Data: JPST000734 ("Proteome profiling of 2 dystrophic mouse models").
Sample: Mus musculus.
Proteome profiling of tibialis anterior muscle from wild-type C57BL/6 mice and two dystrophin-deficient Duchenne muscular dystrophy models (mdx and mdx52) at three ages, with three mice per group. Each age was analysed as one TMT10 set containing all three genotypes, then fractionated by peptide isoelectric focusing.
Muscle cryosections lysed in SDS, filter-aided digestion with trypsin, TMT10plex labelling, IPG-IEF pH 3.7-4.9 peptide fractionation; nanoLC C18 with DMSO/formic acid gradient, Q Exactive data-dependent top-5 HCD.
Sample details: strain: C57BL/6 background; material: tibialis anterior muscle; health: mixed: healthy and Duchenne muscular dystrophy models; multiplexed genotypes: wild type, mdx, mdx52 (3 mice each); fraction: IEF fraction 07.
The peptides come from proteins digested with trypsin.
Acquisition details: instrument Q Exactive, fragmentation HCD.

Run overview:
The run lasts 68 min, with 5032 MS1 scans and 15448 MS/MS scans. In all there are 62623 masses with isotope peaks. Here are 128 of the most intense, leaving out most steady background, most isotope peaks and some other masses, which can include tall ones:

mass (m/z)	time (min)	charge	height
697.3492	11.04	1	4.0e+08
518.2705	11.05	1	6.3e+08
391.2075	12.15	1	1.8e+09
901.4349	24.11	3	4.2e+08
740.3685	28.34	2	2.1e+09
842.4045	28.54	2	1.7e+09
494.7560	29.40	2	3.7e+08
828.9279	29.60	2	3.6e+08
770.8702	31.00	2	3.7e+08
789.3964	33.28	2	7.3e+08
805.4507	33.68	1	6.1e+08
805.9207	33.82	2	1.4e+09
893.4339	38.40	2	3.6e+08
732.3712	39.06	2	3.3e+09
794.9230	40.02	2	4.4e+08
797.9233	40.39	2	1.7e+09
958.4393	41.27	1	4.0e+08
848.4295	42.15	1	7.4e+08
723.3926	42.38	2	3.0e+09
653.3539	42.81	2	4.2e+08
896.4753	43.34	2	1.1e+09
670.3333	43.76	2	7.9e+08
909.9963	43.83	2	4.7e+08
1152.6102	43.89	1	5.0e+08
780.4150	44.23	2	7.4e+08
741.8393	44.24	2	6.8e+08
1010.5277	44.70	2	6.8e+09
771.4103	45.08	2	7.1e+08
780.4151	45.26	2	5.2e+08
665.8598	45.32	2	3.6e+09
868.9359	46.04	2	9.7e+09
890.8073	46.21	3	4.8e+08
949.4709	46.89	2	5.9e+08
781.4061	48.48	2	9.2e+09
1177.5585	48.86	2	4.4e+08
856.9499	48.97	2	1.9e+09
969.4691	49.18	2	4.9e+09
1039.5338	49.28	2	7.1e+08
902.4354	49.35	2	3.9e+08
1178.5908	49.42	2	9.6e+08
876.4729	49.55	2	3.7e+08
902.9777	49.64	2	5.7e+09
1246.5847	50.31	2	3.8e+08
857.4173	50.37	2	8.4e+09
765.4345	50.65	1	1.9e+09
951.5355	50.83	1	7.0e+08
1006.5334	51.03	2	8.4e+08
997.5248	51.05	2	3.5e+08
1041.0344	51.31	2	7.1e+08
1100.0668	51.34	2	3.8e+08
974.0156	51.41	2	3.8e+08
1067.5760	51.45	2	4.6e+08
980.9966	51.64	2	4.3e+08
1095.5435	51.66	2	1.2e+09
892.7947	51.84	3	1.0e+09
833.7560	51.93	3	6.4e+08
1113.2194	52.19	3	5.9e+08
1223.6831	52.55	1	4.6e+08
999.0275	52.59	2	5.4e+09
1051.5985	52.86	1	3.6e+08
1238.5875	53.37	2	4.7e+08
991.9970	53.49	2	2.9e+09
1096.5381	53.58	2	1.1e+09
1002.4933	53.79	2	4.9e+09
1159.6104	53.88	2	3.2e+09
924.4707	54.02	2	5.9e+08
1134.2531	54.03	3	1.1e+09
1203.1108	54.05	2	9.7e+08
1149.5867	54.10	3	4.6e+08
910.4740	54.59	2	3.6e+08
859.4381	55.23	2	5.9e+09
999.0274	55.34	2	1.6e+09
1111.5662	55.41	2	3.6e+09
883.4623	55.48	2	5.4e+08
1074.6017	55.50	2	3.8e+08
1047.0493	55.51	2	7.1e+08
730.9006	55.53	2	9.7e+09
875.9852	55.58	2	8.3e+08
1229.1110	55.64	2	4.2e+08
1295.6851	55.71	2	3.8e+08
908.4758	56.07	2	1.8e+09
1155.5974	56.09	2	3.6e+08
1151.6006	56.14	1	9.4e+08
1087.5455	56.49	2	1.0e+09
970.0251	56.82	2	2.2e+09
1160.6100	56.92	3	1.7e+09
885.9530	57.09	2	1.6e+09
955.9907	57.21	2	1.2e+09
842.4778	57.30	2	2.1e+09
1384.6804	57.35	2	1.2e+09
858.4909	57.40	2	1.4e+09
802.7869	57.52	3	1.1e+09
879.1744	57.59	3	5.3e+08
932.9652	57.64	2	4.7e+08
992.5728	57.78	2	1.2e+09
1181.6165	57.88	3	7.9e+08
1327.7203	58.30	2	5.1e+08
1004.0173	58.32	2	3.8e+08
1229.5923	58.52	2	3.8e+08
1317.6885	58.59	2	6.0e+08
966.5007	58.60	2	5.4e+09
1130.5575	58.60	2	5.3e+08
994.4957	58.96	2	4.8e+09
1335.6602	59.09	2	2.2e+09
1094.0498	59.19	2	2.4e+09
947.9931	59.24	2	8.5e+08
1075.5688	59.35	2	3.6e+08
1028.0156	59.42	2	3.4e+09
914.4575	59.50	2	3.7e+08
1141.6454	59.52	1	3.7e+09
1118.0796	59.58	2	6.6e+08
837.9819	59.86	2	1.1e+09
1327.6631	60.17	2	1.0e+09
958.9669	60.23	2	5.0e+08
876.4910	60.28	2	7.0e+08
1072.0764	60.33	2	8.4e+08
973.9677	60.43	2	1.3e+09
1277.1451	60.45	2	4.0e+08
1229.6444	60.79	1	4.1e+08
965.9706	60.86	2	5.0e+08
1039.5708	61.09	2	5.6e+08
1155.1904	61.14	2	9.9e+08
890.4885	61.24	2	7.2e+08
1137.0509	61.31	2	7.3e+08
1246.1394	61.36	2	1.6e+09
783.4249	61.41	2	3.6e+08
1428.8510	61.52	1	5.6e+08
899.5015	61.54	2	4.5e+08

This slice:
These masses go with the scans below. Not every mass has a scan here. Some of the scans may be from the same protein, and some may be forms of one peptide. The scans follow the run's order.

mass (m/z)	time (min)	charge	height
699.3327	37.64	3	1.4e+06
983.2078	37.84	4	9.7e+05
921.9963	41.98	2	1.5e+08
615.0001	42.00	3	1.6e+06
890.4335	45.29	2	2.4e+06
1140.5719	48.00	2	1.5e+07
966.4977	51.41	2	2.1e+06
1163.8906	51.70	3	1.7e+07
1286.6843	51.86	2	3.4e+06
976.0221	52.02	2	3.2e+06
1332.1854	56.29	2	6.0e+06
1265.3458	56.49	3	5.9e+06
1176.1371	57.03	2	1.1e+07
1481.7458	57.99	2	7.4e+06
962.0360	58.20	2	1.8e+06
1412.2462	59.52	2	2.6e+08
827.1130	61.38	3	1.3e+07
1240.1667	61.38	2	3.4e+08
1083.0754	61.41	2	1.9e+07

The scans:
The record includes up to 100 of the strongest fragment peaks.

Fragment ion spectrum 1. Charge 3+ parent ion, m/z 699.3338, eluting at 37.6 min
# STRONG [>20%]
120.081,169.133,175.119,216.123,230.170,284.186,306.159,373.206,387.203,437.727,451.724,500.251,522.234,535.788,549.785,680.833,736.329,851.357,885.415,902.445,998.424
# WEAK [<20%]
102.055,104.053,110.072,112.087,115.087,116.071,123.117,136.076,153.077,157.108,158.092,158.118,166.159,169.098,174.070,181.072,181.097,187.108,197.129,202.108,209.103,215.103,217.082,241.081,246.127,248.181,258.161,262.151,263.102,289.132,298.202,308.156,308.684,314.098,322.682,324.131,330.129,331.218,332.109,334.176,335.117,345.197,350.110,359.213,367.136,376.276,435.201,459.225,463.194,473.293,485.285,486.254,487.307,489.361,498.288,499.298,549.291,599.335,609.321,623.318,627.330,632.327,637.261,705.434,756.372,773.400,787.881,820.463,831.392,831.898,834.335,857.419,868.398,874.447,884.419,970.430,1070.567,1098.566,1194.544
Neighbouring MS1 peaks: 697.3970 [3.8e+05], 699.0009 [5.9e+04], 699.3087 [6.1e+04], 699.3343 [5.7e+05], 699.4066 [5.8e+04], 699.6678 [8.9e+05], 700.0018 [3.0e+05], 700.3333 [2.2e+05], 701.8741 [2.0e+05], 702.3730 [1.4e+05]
Sequence: [+229.1629]-EREEEPVFDVDSEMR (confidence 0.99)
Explained peaks: {"E immonium": 102.055, "M immonium": 104.053, "R-NH3 immonium": 112.087, "F immonium": 120.081, "y1-H2O": 157.108, "y1-NH3": 158.092, "internal PV-CO": 169.133, "y1": 175.119, "internal DV-CO": 187.108, "internal PV": 197.129, "internal DV": 215.103, "internal SE": 217.082, "cleaved tag": 230.170, "b2++": 258.161, "internal FD": 263.102, "y2-NH3": 289.132, "y2": 306.159, "internal DSE-H2O": 314.098, "b3++": 322.682, "internal DVD": 330.129, "a1": 331.218, "internal DSE": 332.109, "b1": 359.213, "b4++": 387.203, "y3": 435.201, "b5++": 451.724, "internal PVFD": 459.225, "b2-NH3": 498.288, "b6++": 500.251, "y4": 522.234, "b7++": 549.785, "b8++": 623.318, "b3-NH3": 627.330, "y5": 637.261, "b9++": 680.833, "y6": 736.329, "b4-NH3": 756.372, "b4": 773.400, "b11++": 787.881, "b12++": 831.392, "b12++ isotope": 831.898, "y7-NH3": 834.335, "y7": 851.357, "a5": 874.447, "b5-NH3": 885.415, "b5": 902.445, "y8": 998.424, "a7": 1070.567, "b7": 1098.566, "y10": 1194.544}

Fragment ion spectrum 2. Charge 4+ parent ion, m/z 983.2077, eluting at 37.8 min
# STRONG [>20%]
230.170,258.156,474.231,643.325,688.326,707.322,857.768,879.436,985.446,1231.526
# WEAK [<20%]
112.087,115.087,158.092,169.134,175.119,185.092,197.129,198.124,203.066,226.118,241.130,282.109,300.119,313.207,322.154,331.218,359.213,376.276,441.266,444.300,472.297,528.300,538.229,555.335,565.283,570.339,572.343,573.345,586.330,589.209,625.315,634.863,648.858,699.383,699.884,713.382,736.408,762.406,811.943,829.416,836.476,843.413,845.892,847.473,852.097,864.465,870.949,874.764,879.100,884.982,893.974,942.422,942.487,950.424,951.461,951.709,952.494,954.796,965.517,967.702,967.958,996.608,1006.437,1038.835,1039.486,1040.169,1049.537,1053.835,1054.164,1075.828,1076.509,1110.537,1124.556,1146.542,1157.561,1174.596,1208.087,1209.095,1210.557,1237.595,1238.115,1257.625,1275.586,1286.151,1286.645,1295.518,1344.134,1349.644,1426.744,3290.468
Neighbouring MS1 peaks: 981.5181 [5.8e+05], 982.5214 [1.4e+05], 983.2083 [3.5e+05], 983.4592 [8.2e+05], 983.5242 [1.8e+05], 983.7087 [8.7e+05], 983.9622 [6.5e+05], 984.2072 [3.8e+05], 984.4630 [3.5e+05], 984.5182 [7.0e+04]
Sequence: [+229.1629]-M[+15.9949]GASDPSDSSDPQVAK[+229.1629]EREEEPVFDVDSEM[+15.9949]R (confidence 0.60)
Explained peaks: {"R-NH3 immonium": 112.087, "y1-NH3": 158.092, "y1": 175.119, "cleaved tag": 230.170, "y2-CH4SO": 258.156, "y2": 322.154, "b3-CH4SO": 441.266, "y4-CH4SO": 474.231, "b4-CH4SO": 528.300, "y4": 538.229, "b5-CH4SO": 643.325, "y6-CH4SO": 688.326, "b5": 707.322, "y20+++": 879.100, "y20+++ isotope": 879.436, "y8-CH4SO": 950.424, "b8": 1006.437, "y10-CH4SO": 1146.542, "b11-CH4SO": 1231.526, "y11-CH4SO": 1275.586, "b11": 1295.518}

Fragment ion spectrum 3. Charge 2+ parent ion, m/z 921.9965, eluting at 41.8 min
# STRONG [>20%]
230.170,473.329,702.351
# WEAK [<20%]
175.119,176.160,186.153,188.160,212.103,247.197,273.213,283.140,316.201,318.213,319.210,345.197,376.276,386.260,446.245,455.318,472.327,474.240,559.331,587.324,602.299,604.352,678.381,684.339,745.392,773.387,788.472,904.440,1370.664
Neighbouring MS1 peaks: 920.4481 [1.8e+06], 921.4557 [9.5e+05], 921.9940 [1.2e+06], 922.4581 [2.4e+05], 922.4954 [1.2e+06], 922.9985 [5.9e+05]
Sequence: [+229.1629]-DEIDAPNASLDPK[+229.1629] (confidence 0.99)
Explained peaks: {"internal PN": 212.103, "cleaved tag": 230.170, "internal APN": 283.140, "b1": 345.197, "y1": 376.276, "a2": 446.245, "y2-H2O": 455.318, "y2": 473.329, "b2": 474.240, "a3": 559.331, "b3": 587.324, "b4-H2O": 684.339, "b4": 702.351, "a5": 745.392, "b5": 773.387, "y5": 788.472, "b11": 1370.664}

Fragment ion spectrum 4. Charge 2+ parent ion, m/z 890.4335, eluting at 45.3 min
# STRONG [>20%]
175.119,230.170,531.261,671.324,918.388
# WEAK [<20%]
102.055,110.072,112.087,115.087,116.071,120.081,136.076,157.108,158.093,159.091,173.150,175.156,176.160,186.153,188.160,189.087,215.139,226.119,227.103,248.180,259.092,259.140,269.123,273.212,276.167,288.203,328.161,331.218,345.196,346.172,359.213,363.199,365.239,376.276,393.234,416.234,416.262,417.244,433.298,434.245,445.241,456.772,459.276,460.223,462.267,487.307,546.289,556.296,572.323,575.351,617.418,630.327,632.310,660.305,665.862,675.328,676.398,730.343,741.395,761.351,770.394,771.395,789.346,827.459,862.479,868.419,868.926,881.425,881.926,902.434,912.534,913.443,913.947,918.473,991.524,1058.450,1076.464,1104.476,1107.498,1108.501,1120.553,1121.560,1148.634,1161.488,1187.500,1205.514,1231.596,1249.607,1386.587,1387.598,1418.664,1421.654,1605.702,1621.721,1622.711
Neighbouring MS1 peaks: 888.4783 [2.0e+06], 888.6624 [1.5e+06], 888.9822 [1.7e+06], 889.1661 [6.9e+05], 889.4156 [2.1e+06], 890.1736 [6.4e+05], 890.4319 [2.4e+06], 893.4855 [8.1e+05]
Sequence: [+229.1629]-Q[+0.9840]GDEEEWTIVSTR (confidence 0.99)
Explained peaks: {"E immonium": 102.055, "R-NH3 immonium": 112.087, "y1-H2O": 157.108, "y1-NH3": 158.093, "W immonium": 159.091, "y1": 175.119, "internal ST": 189.087, "internal TI": 215.139, "cleaved tag": 230.170, "internal EE": 259.092, "y2-NH3": 259.140, "y2": 276.167, "a1": 331.218, "y3-NH3": 346.172, "b1": 359.213, "y3": 363.199, "b2": 416.234, "y4-NH3": 445.241, "y4": 462.267, "b3": 531.261, "y5": 575.351, "a4": 632.310, "b4": 660.305, "y6": 676.398, "a5": 761.351, "b5": 789.346, "y7": 862.479, "prec-H2O++": 881.425, "prec-NH3++": 881.926, "b6": 918.388, "y8": 991.524, "b7": 1104.476, "y9": 1120.553, "b8-H2O": 1187.500, "b8": 1205.514, "y10-H2O": 1231.596, "y10": 1249.607, "y12": 1421.654}

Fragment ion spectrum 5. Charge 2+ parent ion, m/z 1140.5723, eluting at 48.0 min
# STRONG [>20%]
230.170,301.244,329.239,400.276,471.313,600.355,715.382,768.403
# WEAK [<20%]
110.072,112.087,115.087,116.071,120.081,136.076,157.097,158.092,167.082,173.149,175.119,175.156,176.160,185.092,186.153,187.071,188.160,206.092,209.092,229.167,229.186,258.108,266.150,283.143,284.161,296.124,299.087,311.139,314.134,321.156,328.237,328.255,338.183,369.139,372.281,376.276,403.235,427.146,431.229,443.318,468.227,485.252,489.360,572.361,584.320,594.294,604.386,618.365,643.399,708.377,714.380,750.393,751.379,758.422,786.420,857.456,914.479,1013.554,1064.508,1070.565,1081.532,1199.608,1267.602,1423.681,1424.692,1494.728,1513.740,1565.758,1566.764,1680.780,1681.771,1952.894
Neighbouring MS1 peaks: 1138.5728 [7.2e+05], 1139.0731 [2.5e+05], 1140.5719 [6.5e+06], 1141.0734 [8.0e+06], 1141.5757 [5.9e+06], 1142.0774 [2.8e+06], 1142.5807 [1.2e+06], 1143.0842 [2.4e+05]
Sequence: [+229.1629]-VAAEN[+0.9840]AAGVGEPSEPSVFYR (confidence 0.99)
Explained peaks: {"R-NH3 immonium": 112.087, "F immonium": 120.081, "Y immonium": 136.076, "internal GV": 157.097, "y1-NH3": 158.092, "internal PS-H2O": 167.082, "y1": 175.119, "internal PS": 185.092, "internal N[+0.9840]A": 187.071, "cleaved tag": 230.170, "internal N[+0.9840]AA": 258.108, "internal PSV-H2O": 266.150, "internal FY-CO": 283.143, "internal PSV": 284.161, "internal EPS-H2O": 296.124, "a1": 301.244, "internal FY": 311.139, "internal EPS": 314.134, "y2-NH3": 321.156, "b1": 329.239, "y2": 338.183, "a2": 372.281, "b2": 400.276, "internal PSVF": 431.229, "a3": 443.318, "y3-NH3": 468.227, "b3": 471.313, "y3": 485.252, "a4": 572.361, "y4": 584.320, "internal PSVFY": 594.294, "b4": 600.355, "b5": 715.382, "y6-H2O": 750.393, "y6-NH3": 751.379, "a6": 758.422, "y6": 768.403, "b6": 786.420, "b7": 857.456, "b8": 914.479, "b9": 1013.554, "y9-NH3": 1064.508, "b10": 1070.565, "y9": 1081.532, "b11": 1199.608, "y11": 1267.602, "y13": 1423.681, "y13 isotope": 1424.692, "y14": 1494.728, "y15": 1565.758, "y15 isotope": 1566.764, "y16": 1680.780, "y16 isotope": 1681.771}

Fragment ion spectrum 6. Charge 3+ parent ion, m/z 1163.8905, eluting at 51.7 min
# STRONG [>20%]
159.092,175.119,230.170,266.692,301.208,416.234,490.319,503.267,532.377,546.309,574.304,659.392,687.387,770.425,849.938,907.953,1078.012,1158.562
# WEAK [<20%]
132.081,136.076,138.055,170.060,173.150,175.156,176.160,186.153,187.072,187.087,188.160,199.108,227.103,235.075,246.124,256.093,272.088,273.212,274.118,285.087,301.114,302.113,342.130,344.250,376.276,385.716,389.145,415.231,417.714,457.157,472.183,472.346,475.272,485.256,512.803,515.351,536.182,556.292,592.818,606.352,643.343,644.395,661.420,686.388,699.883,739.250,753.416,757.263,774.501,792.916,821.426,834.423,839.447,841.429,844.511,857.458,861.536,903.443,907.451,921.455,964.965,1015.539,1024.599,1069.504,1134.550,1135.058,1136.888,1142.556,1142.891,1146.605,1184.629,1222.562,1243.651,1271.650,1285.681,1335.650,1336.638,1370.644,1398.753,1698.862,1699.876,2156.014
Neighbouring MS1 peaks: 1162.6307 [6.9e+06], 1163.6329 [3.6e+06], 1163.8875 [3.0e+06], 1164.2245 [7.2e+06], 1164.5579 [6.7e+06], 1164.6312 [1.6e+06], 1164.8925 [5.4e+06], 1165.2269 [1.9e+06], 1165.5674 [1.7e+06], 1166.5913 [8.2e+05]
Sequence: [+229.1629]-ADSAIM[+15.9949]SWDIPEDDGGGEITC[+57.0215]YSIEK[+229.1629]R (confidence 0.99)
Explained peaks: {"Y immonium": 136.076, "W immonium": 159.092, "y1": 175.119, "internal GE": 187.072, "internal PE-CO": 199.108, "internal PE": 227.103, "cleaved tag": 230.170, "internal M[+15.9949]S": 235.075, "internal SW-CO": 246.124, "y2++": 266.692, "a1": 273.212, "internal SW": 274.118, "internal GGGE": 301.114, "b1": 301.208, "internal WD": 302.113, "internal PED": 342.130, "internal SWD": 389.145, "b2": 416.234, "internal PEDD": 457.157, "a3": 475.272, "b3-H2O": 485.256, "b3": 503.267, "y6++": 512.803, "y2-NH3": 515.351, "y2": 532.377, "internal M[+15.9949]SWD": 536.182, "a4": 546.309, "b4-H2O": 556.292, "b4": 574.304, "y7++": 592.818, "y8++": 643.343, "y3-NH3": 644.395, "a5": 659.392, "y3": 661.420, "b5": 687.387, "y9++": 699.883, "b6-CH4SO": 770.425, "y4": 774.501, "y11++": 792.916, "y12++": 821.426, "b6": 834.423, "y13-NH3++": 841.429, "y5-NH3": 844.511, "y13++": 849.938, "b7-CH4SO": 857.458, "y5": 861.536, "b7-H2O": 903.443, "y14++": 907.451, "y14++ isotope": 907.953, "b7": 921.455, "y15++": 964.965, "y6": 1024.599, "y17-NH3++": 1069.504, "y17++": 1078.012, "y18++": 1134.550, "y18++ isotope": 1135.058, "prec-CH4SO+++": 1142.556, "prec-CH4SO+++ isotope": 1142.891, "b9-CH4SO": 1158.562, "y7": 1184.629, "b9": 1222.562, "b10-CH4SO": 1271.650, "y8": 1285.681, "b10": 1335.650, "y9": 1398.753, "y13": 1698.862, "y13 isotope": 1699.876}

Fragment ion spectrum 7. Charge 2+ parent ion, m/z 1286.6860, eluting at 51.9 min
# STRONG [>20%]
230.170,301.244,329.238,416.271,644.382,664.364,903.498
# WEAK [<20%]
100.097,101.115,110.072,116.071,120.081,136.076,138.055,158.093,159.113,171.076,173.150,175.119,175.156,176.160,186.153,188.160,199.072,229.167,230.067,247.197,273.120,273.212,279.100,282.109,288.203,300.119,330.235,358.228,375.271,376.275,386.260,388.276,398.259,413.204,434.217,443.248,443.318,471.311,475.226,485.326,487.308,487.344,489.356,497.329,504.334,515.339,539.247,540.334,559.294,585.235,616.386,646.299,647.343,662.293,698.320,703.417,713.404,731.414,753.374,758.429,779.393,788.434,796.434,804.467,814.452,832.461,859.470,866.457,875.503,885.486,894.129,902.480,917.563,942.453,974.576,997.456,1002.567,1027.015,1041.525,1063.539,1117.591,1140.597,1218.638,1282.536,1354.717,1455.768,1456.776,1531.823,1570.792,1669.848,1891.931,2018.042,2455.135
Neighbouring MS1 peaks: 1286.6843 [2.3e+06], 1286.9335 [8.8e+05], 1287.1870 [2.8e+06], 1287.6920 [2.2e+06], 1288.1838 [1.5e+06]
Sequence: [+229.1629]-VSVESTAVN[+0.9840]TTLVVYDC[+57.0215]QK[+229.1629] (confidence 0.99)
Explained peaks: {"Y immonium": 136.076, "cleaved tag": 230.170, "internal YD": 279.100, "a1": 301.244, "b1": 329.238, "y1": 376.275, "a2": 388.276, "b2-H2O": 398.259, "b2": 416.271, "y2-NH3": 487.308, "a3": 487.344, "b3-H2O": 497.329, "y2": 504.334, "b3": 515.339, "a4": 616.386, "b4": 644.382, "y3-NH3": 647.343, "y3": 664.364, "a5": 703.417, "b5-H2O": 713.404, "b5": 731.414, "y4": 779.393, "a6": 804.467, "b6-H2O": 814.452, "b6": 832.461, "a7": 875.503, "b7-H2O": 885.486, "b7": 903.498, "y5": 942.453, "a8": 974.576, "b8": 1002.567, "y6": 1041.525, "b9": 1117.591, "y7": 1140.597, "b10": 1218.638, "y9": 1354.717, "y10": 1455.768, "y10 isotope": 1456.776, "y11": 1570.792}

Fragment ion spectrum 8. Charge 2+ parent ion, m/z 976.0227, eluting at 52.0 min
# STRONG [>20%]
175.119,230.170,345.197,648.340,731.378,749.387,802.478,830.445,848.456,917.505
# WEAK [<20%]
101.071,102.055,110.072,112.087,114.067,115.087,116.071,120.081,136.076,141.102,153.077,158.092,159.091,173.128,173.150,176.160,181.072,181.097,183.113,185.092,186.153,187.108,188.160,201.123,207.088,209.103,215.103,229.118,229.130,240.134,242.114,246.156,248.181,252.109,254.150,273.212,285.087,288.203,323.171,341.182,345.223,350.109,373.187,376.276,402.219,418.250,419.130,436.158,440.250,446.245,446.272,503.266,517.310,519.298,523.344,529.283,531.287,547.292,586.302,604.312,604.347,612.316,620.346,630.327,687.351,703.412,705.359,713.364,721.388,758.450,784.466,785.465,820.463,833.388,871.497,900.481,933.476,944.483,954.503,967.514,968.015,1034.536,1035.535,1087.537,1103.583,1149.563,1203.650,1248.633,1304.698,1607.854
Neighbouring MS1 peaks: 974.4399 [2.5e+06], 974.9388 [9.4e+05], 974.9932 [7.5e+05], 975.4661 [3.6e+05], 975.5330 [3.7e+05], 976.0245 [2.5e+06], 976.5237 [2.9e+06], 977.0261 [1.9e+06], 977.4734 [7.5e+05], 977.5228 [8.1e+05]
Sequence: [+229.1629]-DTTTTVWDVVSATVAR (confidence 0.99)
Explained peaks: {"R-NH3 immonium": 112.087, "y1-NH3": 158.092, "W immonium": 159.091, "internal TV-CO": 173.128, "y1": 175.119, "internal TV-H2O": 183.113, "internal VS": 187.108, "internal TV": 201.123, "internal DV": 215.103, "y2-NH3": 229.130, "cleaved tag": 230.170, "y2": 246.156, "b1": 345.197, "y3": 345.223, "a2": 418.250, "b2": 446.245, "y4": 446.272, "y5": 517.310, "a3": 519.298, "b3-H2O": 529.283, "b3": 547.292, "y6": 604.347, "a4": 620.346, "b4-H2O": 630.327, "b4": 648.340, "y7": 703.412, "a5": 721.388, "b5-H2O": 731.378, "b5": 749.387, "y8-H2O": 784.466, "y8": 802.478, "a6": 820.463, "b6-H2O": 830.445, "b6": 848.456, "y9-NH3": 900.481, "y9": 917.505, "prec-NH3++": 967.514, "prec-NH3++ isotope": 968.015, "b7": 1034.536, "b7 isotope": 1035.535, "y10": 1103.583, "b8": 1149.563, "b9": 1248.633}

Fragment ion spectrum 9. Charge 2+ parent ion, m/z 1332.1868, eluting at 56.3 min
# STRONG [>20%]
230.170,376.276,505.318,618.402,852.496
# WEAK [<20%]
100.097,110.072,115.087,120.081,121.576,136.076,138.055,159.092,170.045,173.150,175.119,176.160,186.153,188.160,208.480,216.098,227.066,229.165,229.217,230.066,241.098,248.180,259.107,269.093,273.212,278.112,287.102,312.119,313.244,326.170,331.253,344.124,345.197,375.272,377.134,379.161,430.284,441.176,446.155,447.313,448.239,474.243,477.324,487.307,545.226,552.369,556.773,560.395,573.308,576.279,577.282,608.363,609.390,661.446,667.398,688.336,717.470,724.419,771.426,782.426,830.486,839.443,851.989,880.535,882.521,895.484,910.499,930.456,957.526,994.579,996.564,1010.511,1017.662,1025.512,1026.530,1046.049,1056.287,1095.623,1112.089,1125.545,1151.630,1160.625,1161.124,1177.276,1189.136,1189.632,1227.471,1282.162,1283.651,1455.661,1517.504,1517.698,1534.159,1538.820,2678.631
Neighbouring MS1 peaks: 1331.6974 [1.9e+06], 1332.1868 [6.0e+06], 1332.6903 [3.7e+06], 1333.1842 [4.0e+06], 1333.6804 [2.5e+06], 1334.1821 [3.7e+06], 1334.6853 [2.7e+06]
Sequence: [+229.1629]-WGPPK[+100.0160]DDGGSEITNYVLEK[+229.1629] (confidence 0.90)
Explained peaks: {"Y immonium": 136.076, "W immonium": 159.092, "cleaved tag": 230.170, "y1": 376.276, "internal TNY": 379.161, "y2-H2O": 487.307, "y2": 505.318, "y3": 618.402, "y4": 717.470, "y5": 880.535, "b5": 895.484, "y6": 994.579, "b6": 1010.511, "y7": 1095.623, "b7": 1125.545, "b11": 1455.661, "y12": 1538.820}

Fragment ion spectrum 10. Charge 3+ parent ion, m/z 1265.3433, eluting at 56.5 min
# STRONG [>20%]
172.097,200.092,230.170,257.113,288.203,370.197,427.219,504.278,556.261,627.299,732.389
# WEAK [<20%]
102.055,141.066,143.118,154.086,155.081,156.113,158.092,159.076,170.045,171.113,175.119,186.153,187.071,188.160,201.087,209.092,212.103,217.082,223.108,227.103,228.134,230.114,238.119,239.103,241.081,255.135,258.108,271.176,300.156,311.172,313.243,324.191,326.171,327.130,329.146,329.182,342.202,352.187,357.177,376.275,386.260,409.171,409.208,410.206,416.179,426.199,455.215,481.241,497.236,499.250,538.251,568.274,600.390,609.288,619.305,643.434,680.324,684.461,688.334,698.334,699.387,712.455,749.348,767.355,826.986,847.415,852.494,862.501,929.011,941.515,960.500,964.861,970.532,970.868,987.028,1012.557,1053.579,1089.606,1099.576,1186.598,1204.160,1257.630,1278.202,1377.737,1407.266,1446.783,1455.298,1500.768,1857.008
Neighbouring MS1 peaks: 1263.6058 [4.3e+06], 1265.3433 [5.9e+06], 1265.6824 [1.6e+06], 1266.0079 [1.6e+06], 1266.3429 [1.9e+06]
Sequence: [+229.1629]-VGLGEAASVPGTVK[+100.0160]PEDK[+229.1629]LEAPELDLDSELR with an M+1 precursor (confidence 0.40)
Explained peaks: {"E immonium": 102.055, "y1-NH3": 158.092, "y1": 175.119, "cleaved tag": 230.170, "y2-NH3": 271.176, "y2": 288.203, "b2": 386.260, "y4": 504.278, "y5": 619.305, "y6": 732.389, "y7": 847.415, "y14++": 929.011, "y8": 960.500, "y17++": 1099.576, "y10": 1186.598, "y11": 1257.630, "y14": 1857.008}

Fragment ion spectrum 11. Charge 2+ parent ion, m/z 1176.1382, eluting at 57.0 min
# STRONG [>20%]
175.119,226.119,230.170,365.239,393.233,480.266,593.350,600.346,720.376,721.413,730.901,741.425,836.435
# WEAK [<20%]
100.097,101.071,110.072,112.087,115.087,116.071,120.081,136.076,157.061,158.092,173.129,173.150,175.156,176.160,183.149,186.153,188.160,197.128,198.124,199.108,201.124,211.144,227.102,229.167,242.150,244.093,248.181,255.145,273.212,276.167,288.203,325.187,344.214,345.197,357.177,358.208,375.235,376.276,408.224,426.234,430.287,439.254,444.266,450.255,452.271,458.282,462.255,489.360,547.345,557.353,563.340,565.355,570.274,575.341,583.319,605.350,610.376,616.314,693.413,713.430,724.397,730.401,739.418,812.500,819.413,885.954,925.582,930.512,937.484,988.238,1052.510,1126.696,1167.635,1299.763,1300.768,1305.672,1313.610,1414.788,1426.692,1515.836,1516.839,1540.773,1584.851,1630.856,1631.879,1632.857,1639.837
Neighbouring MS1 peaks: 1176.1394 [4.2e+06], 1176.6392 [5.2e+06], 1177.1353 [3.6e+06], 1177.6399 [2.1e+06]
Sequence: [+229.1629]-YSIQN[+0.9840]TDSSSLLVIPQVTR (confidence 0.99)
Explained peaks: {"Q immonium": 101.071, "R-NH3 immonium": 112.087, "Y immonium": 136.076, "y1-NH3": 158.092, "internal SI-CO": 173.129, "y1": 175.119, "internal IP-CO": 183.149, "internal PQ-CO": 198.124, "internal SI": 201.124, "internal IP": 211.144, "internal PQ": 226.119, "cleaved tag": 230.170, "internal IQ": 242.150, "internal QN[+0.9840]": 244.093, "y2": 276.167, "internal PQV": 325.187, "internal IQN[+0.9840]": 357.177, "y3-NH3": 358.208, "a1": 365.239, "y3": 375.235, "b1": 393.233, "internal PQVT": 426.234, "a2": 452.271, "b2-H2O": 462.255, "b2": 480.266, "a3": 565.355, "b3-H2O": 575.341, "y5-NH3": 583.319, "b3": 593.350, "y5": 600.346, "a4": 693.413, "y6": 713.430, "b4": 721.413, "y7": 812.500, "b5-NH3": 819.413, "b5": 836.435, "y8": 925.582, "b6": 937.484, "b7": 1052.510, "y12": 1299.763, "y12 isotope": 1300.768, "b10": 1313.610, "y13": 1414.788, "b11": 1426.692, "y14": 1515.836, "y14 isotope": 1516.839, "y15": 1630.856}

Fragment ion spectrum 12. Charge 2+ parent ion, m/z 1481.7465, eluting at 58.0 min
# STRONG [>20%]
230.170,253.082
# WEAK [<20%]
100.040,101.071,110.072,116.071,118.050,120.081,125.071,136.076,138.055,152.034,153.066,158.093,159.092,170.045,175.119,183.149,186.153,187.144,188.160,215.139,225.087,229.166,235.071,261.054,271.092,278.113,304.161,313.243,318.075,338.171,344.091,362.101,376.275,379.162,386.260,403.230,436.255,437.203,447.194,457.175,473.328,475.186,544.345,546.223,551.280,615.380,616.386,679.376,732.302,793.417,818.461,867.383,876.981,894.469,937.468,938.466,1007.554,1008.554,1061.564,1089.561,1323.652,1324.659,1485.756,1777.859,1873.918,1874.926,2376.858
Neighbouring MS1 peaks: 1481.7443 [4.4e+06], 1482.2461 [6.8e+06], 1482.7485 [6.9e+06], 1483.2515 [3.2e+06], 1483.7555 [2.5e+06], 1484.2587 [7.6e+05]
Sequence: [+229.1629]-C[+57.0215]TLAWK[+100.0160]PPLQDGGSDITNYIVER (confidence 0.40)
Explained peaks: {"Q immonium": 101.071, "Y immonium": 136.076, "y1-NH3": 158.093, "W immonium": 159.092, "y1": 175.119, "cleaved tag": 230.170, "y2": 304.161, "y3": 403.230, "y5": 679.376, "y6": 793.417, "y7": 894.469, "y17++": 937.468, "y8": 1007.554, "y8 isotope": 1008.554, "a6": 1061.564, "b6": 1089.561, "y12": 1323.652, "y12 isotope": 1324.659, "y17": 1873.918, "y17 isotope": 1874.926}

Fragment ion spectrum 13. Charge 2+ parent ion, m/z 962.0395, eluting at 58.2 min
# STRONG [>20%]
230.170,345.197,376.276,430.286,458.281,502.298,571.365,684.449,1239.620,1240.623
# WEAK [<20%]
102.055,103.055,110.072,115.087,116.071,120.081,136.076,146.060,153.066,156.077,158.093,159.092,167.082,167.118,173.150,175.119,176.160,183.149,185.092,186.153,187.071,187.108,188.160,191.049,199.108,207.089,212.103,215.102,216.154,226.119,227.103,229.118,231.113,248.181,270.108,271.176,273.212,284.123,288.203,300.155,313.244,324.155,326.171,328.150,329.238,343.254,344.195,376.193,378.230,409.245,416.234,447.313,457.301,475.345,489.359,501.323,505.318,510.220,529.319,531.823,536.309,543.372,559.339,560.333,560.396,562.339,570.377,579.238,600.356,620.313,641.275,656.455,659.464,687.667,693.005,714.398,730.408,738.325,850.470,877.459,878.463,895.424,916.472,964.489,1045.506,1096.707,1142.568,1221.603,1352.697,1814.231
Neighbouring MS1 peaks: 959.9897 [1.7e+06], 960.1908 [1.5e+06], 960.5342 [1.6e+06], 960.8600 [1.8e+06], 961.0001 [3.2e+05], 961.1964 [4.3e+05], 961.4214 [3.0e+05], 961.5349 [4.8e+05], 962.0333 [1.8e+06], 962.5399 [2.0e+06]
Sequence: [+229.1629]-DILIPPEGELDAE[+14.0157]LR (confidence 0.90)
Explained peaks: {"E immonium": 102.055, "y1-NH3": 158.093, "y1": 175.119, "internal EG": 187.071, "internal AE[+14.0157]-CO": 187.108, "internal PE-CO": 199.108, "internal AE[+14.0157]": 215.102, "internal PE": 227.103, "internal LD": 229.118, "cleaved tag": 230.170, "y2-NH3": 271.176, "internal PEG": 284.123, "y2": 288.203, "internal GEL": 300.155, "internal PPE": 324.155, "b1": 345.197, "a2": 430.286, "b2": 458.281, "y4": 502.298, "internal PPEGE": 510.220, "a3": 543.372, "b3": 571.365, "y11++": 620.313, "internal PEGELD": 641.275, "a4": 656.455, "b4": 684.449, "y6": 730.408, "y8": 916.472, "y9": 1045.506, "y10": 1142.568, "y11-H2O": 1221.603, "y11": 1239.620, "y11 isotope": 1240.623, "y12": 1352.697}

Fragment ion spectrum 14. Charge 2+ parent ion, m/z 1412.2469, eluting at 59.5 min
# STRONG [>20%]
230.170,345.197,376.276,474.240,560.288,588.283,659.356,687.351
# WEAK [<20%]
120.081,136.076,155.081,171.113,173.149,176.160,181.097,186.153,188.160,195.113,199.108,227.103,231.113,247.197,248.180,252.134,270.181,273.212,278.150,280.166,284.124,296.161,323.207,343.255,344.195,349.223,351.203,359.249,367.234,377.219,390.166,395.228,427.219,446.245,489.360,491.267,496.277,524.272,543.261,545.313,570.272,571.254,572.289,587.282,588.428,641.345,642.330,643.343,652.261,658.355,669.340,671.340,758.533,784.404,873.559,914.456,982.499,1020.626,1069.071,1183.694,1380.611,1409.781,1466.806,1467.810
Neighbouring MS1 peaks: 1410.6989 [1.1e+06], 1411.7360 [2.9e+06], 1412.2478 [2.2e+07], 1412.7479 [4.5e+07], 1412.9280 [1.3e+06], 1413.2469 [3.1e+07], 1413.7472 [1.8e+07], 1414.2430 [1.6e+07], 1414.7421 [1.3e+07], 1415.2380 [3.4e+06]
Sequence: [+229.1629]-DENVPPTVEFGPEYFDGLVIK[+229.1629] (confidence 0.99)
Explained peaks: {"F immonium": 120.081, "Y immonium": 136.076, "internal GP": 155.081, "internal GL": 171.113, "internal PT-H2O": 181.097, "internal PP": 195.113, "internal PT": 199.108, "internal PE": 227.103, "cleaved tag": 230.170, "internal GLV": 270.181, "internal PPT-H2O": 278.150, "internal GPE": 284.124, "internal PPT": 296.161, "b1": 345.197, "y1-NH3": 359.249, "y1": 376.276, "internal PEY": 390.166, "internal VPPT": 395.228, "internal PTVE": 427.219, "a2": 446.245, "b2": 474.240, "y2": 489.360, "internal PPTVE": 524.272, "a3": 560.288, "b3-H2O": 570.272, "b3-NH3": 571.254, "b3": 588.283, "y3": 588.428, "internal PEYFD": 652.261, "a4": 659.356, "b4-H2O": 669.340, "internal PPTVEF": 671.340, "b4": 687.351, "y5": 758.533, "b5": 784.404, "y6": 873.559, "b7": 982.499, "y7": 1020.626, "y17++": 1069.071, "y8": 1183.694, "y10": 1409.781, "y11": 1466.806, "y11 isotope": 1467.810}

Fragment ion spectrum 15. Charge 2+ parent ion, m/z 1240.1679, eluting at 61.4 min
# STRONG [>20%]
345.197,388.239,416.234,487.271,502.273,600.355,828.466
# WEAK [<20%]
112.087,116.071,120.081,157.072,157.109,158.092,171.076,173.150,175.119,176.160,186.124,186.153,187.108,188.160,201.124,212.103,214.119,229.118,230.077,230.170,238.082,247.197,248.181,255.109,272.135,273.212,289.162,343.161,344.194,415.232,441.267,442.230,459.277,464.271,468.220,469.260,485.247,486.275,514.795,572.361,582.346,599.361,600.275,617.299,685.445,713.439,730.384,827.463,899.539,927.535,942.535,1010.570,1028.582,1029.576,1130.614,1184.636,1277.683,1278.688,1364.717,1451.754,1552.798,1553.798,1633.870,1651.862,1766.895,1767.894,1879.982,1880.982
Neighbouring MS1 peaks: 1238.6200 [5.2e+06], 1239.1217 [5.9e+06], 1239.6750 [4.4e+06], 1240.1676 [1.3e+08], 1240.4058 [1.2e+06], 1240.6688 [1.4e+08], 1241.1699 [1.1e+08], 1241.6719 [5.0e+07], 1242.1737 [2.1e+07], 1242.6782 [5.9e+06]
Sequence: [+229.1629]-DAAIIDVTSSFTSLVLDNVNR (confidence 0.99)
Explained peaks: {"R-NH3 immonium": 112.087, "F immonium": 120.081, "y1-H2O": 157.109, "y1-NH3": 158.092, "y1": 175.119, "internal NV-CO": 186.124, "internal VT": 201.124, "internal NV": 214.119, "internal ID": 229.118, "internal DN": 230.077, "cleaved tag": 230.170, "y2-NH3": 272.135, "y2": 289.162, "internal LDN": 343.161, "b1": 345.197, "a2": 388.239, "b2": 416.234, "internal IIDV": 441.267, "internal VLDN": 442.230, "a3": 459.277, "b3-H2O": 469.260, "y4-NH3": 485.247, "b3": 487.271, "y4": 502.273, "a4": 572.361, "b4-H2O": 582.346, "y5-NH3": 600.275, "b4": 600.355, "y5": 617.299, "a5": 685.445, "b5": 713.439, "y6": 730.384, "b6": 828.466, "a7": 899.539, "b7": 927.535, "y8": 942.535, "b8-H2O": 1010.570, "b8": 1028.582, "y9": 1029.576, "y10": 1130.614, "b10-H2O": 1184.636, "y11": 1277.683, "y11 isotope": 1278.688, "y12": 1364.717, "y13": 1451.754, "y14": 1552.798, "y14 isotope": 1553.798, "y15": 1651.862, "y16": 1766.895, "y16 isotope": 1767.894, "y17": 1879.982, "y17 isotope": 1880.982}

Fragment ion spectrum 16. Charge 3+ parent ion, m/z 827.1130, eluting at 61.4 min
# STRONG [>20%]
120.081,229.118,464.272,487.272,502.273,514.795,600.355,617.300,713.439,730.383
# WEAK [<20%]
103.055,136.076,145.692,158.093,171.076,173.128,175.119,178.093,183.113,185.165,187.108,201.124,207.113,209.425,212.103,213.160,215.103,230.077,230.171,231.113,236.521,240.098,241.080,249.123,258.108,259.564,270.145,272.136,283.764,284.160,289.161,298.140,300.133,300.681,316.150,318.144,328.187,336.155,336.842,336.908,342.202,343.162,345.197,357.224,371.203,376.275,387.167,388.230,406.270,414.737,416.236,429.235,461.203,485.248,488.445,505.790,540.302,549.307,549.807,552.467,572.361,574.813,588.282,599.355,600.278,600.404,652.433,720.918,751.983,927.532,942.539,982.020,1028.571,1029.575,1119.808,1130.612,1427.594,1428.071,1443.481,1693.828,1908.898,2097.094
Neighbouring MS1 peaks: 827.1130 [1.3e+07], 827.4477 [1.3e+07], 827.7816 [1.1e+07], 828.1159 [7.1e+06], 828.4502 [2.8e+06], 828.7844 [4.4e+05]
Same neutral mass as scan 15, in a different charge state and at about the same time. Shared peaks include that scan's y1, y2, y4, y5, y6, y8, y9 and y10.
Sequence: [+229.1629]-DAAIIDVTSSFTSLVLDNVNR (confidence 0.99)
Explained peaks: {"F immonium": 120.081, "y1-NH3": 158.093, "internal VT-CO": 173.128, "y1": 175.119, "internal VT-H2O": 183.113, "internal LV-CO": 185.165, "internal DV-CO": 187.108, "internal VT": 201.124, "internal LV": 213.160, "internal DV": 215.103, "internal ID": 229.118, "internal DN": 230.077, "cleaved tag": 230.171, "internal FT-H2O": 231.113, "internal FT": 249.123, "y2-NH3": 272.136, "y2": 289.161, "internal DVT-H2O": 298.140, "internal DVT": 316.150, "internal SFT-H2O": 318.144, "internal IDV": 328.187, "internal SFT": 336.155, "internal IID": 342.202, "internal LDN": 343.162, "b1": 345.197, "y3-NH3": 371.203, "y3": 388.230, "b2": 416.236, "internal IDVT": 429.235, "y4-NH3": 485.248, "b3": 487.272, "y4": 502.273, "a4": 572.361, "y5-NH3": 600.278, "b4": 600.355, "y5": 617.300, "b5": 713.439, "y6": 730.383, "b7": 927.532, "y8": 942.539, "y9": 1029.575, "y10": 1130.612}

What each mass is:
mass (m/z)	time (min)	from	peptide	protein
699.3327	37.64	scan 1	[+229.1629]-EREEEPVFDVDSEMR	Ttn
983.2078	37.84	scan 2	[+229.1629]-M[+15.9949]GASDPSDSSDPQVAK[+229.1629]EREEEPVFDVDSEM[+15.9949]R (uncertain)	Ttn, if the peptide is right
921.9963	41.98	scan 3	[+229.1629]-DEIDAPNASLDPK[+229.1629]	Ttn
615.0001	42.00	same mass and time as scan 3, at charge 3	[+229.1629]-DEIDAPNASLDPK[+229.1629]	Ttn
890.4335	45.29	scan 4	[+229.1629]-Q[+0.9840]GDEEEWTIVSTR	Ttn
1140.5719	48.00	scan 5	[+229.1629]-VAAEN[+0.9840]AAGVGEPSEPSVFYR	Ttn
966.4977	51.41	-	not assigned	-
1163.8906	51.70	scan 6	[+229.1629]-ADSAIM[+15.9949]SWDIPEDDGGGEITC[+57.0215]YSIEK[+229.1629]R	Ttn
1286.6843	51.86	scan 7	[+229.1629]-VSVESTAVN[+0.9840]TTLVVYDC[+57.0215]QK[+229.1629]	Ttn
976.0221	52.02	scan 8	[+229.1629]-DTTTTVWDVVSATVAR	Ttn
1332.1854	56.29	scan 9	[+229.1629]-WGPPK[+100.0160]DDGGSEITNYVLEK[+229.1629]	Ttn
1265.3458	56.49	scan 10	[+229.1629]-VGLGEAASVPGTVK[+100.0160]PEDK[+229.1629]LEAPELDLDSELR with an M+1 precursor (only a guess)	Ttn, if the peptide is right
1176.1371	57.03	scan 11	[+229.1629]-YSIQN[+0.9840]TDSSSLLVIPQVTR	Ttn
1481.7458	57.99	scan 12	[+229.1629]-C[+57.0215]TLAWK[+100.0160]PPLQDGGSDITNYIVER (only a guess)	Ttn, if the peptide is right
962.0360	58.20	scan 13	[+229.1629]-DILIPPEGELDAE[+14.0157]LR	Ttn
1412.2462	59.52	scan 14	[+229.1629]-DENVPPTVEFGPEYFDGLVIK[+229.1629]	Ttn
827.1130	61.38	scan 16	[+229.1629]-DAAIIDVTSSFTSLVLDNVNR	Ttn
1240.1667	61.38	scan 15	[+229.1629]-DAAIIDVTSSFTSLVLDNVNR	Ttn
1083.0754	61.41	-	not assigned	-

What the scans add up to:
- Scans 1, 3, 4, 5, 6, 7, 8, 9, 11, 13, 14, 15 and 16: 12 peptides of Titin (Ttn, A2ASS6). These scans cover residues 21475-21489, 21818-21836, 21886-21904, 24774-24794, 25153-25168, 26489-26501, 26765-26784, 27968-27982, 28996-29008, 29107-29125, 29460-29486 and 29740-29760 of its 35213 residues. Scans 2, 10 and 12 may belong here too.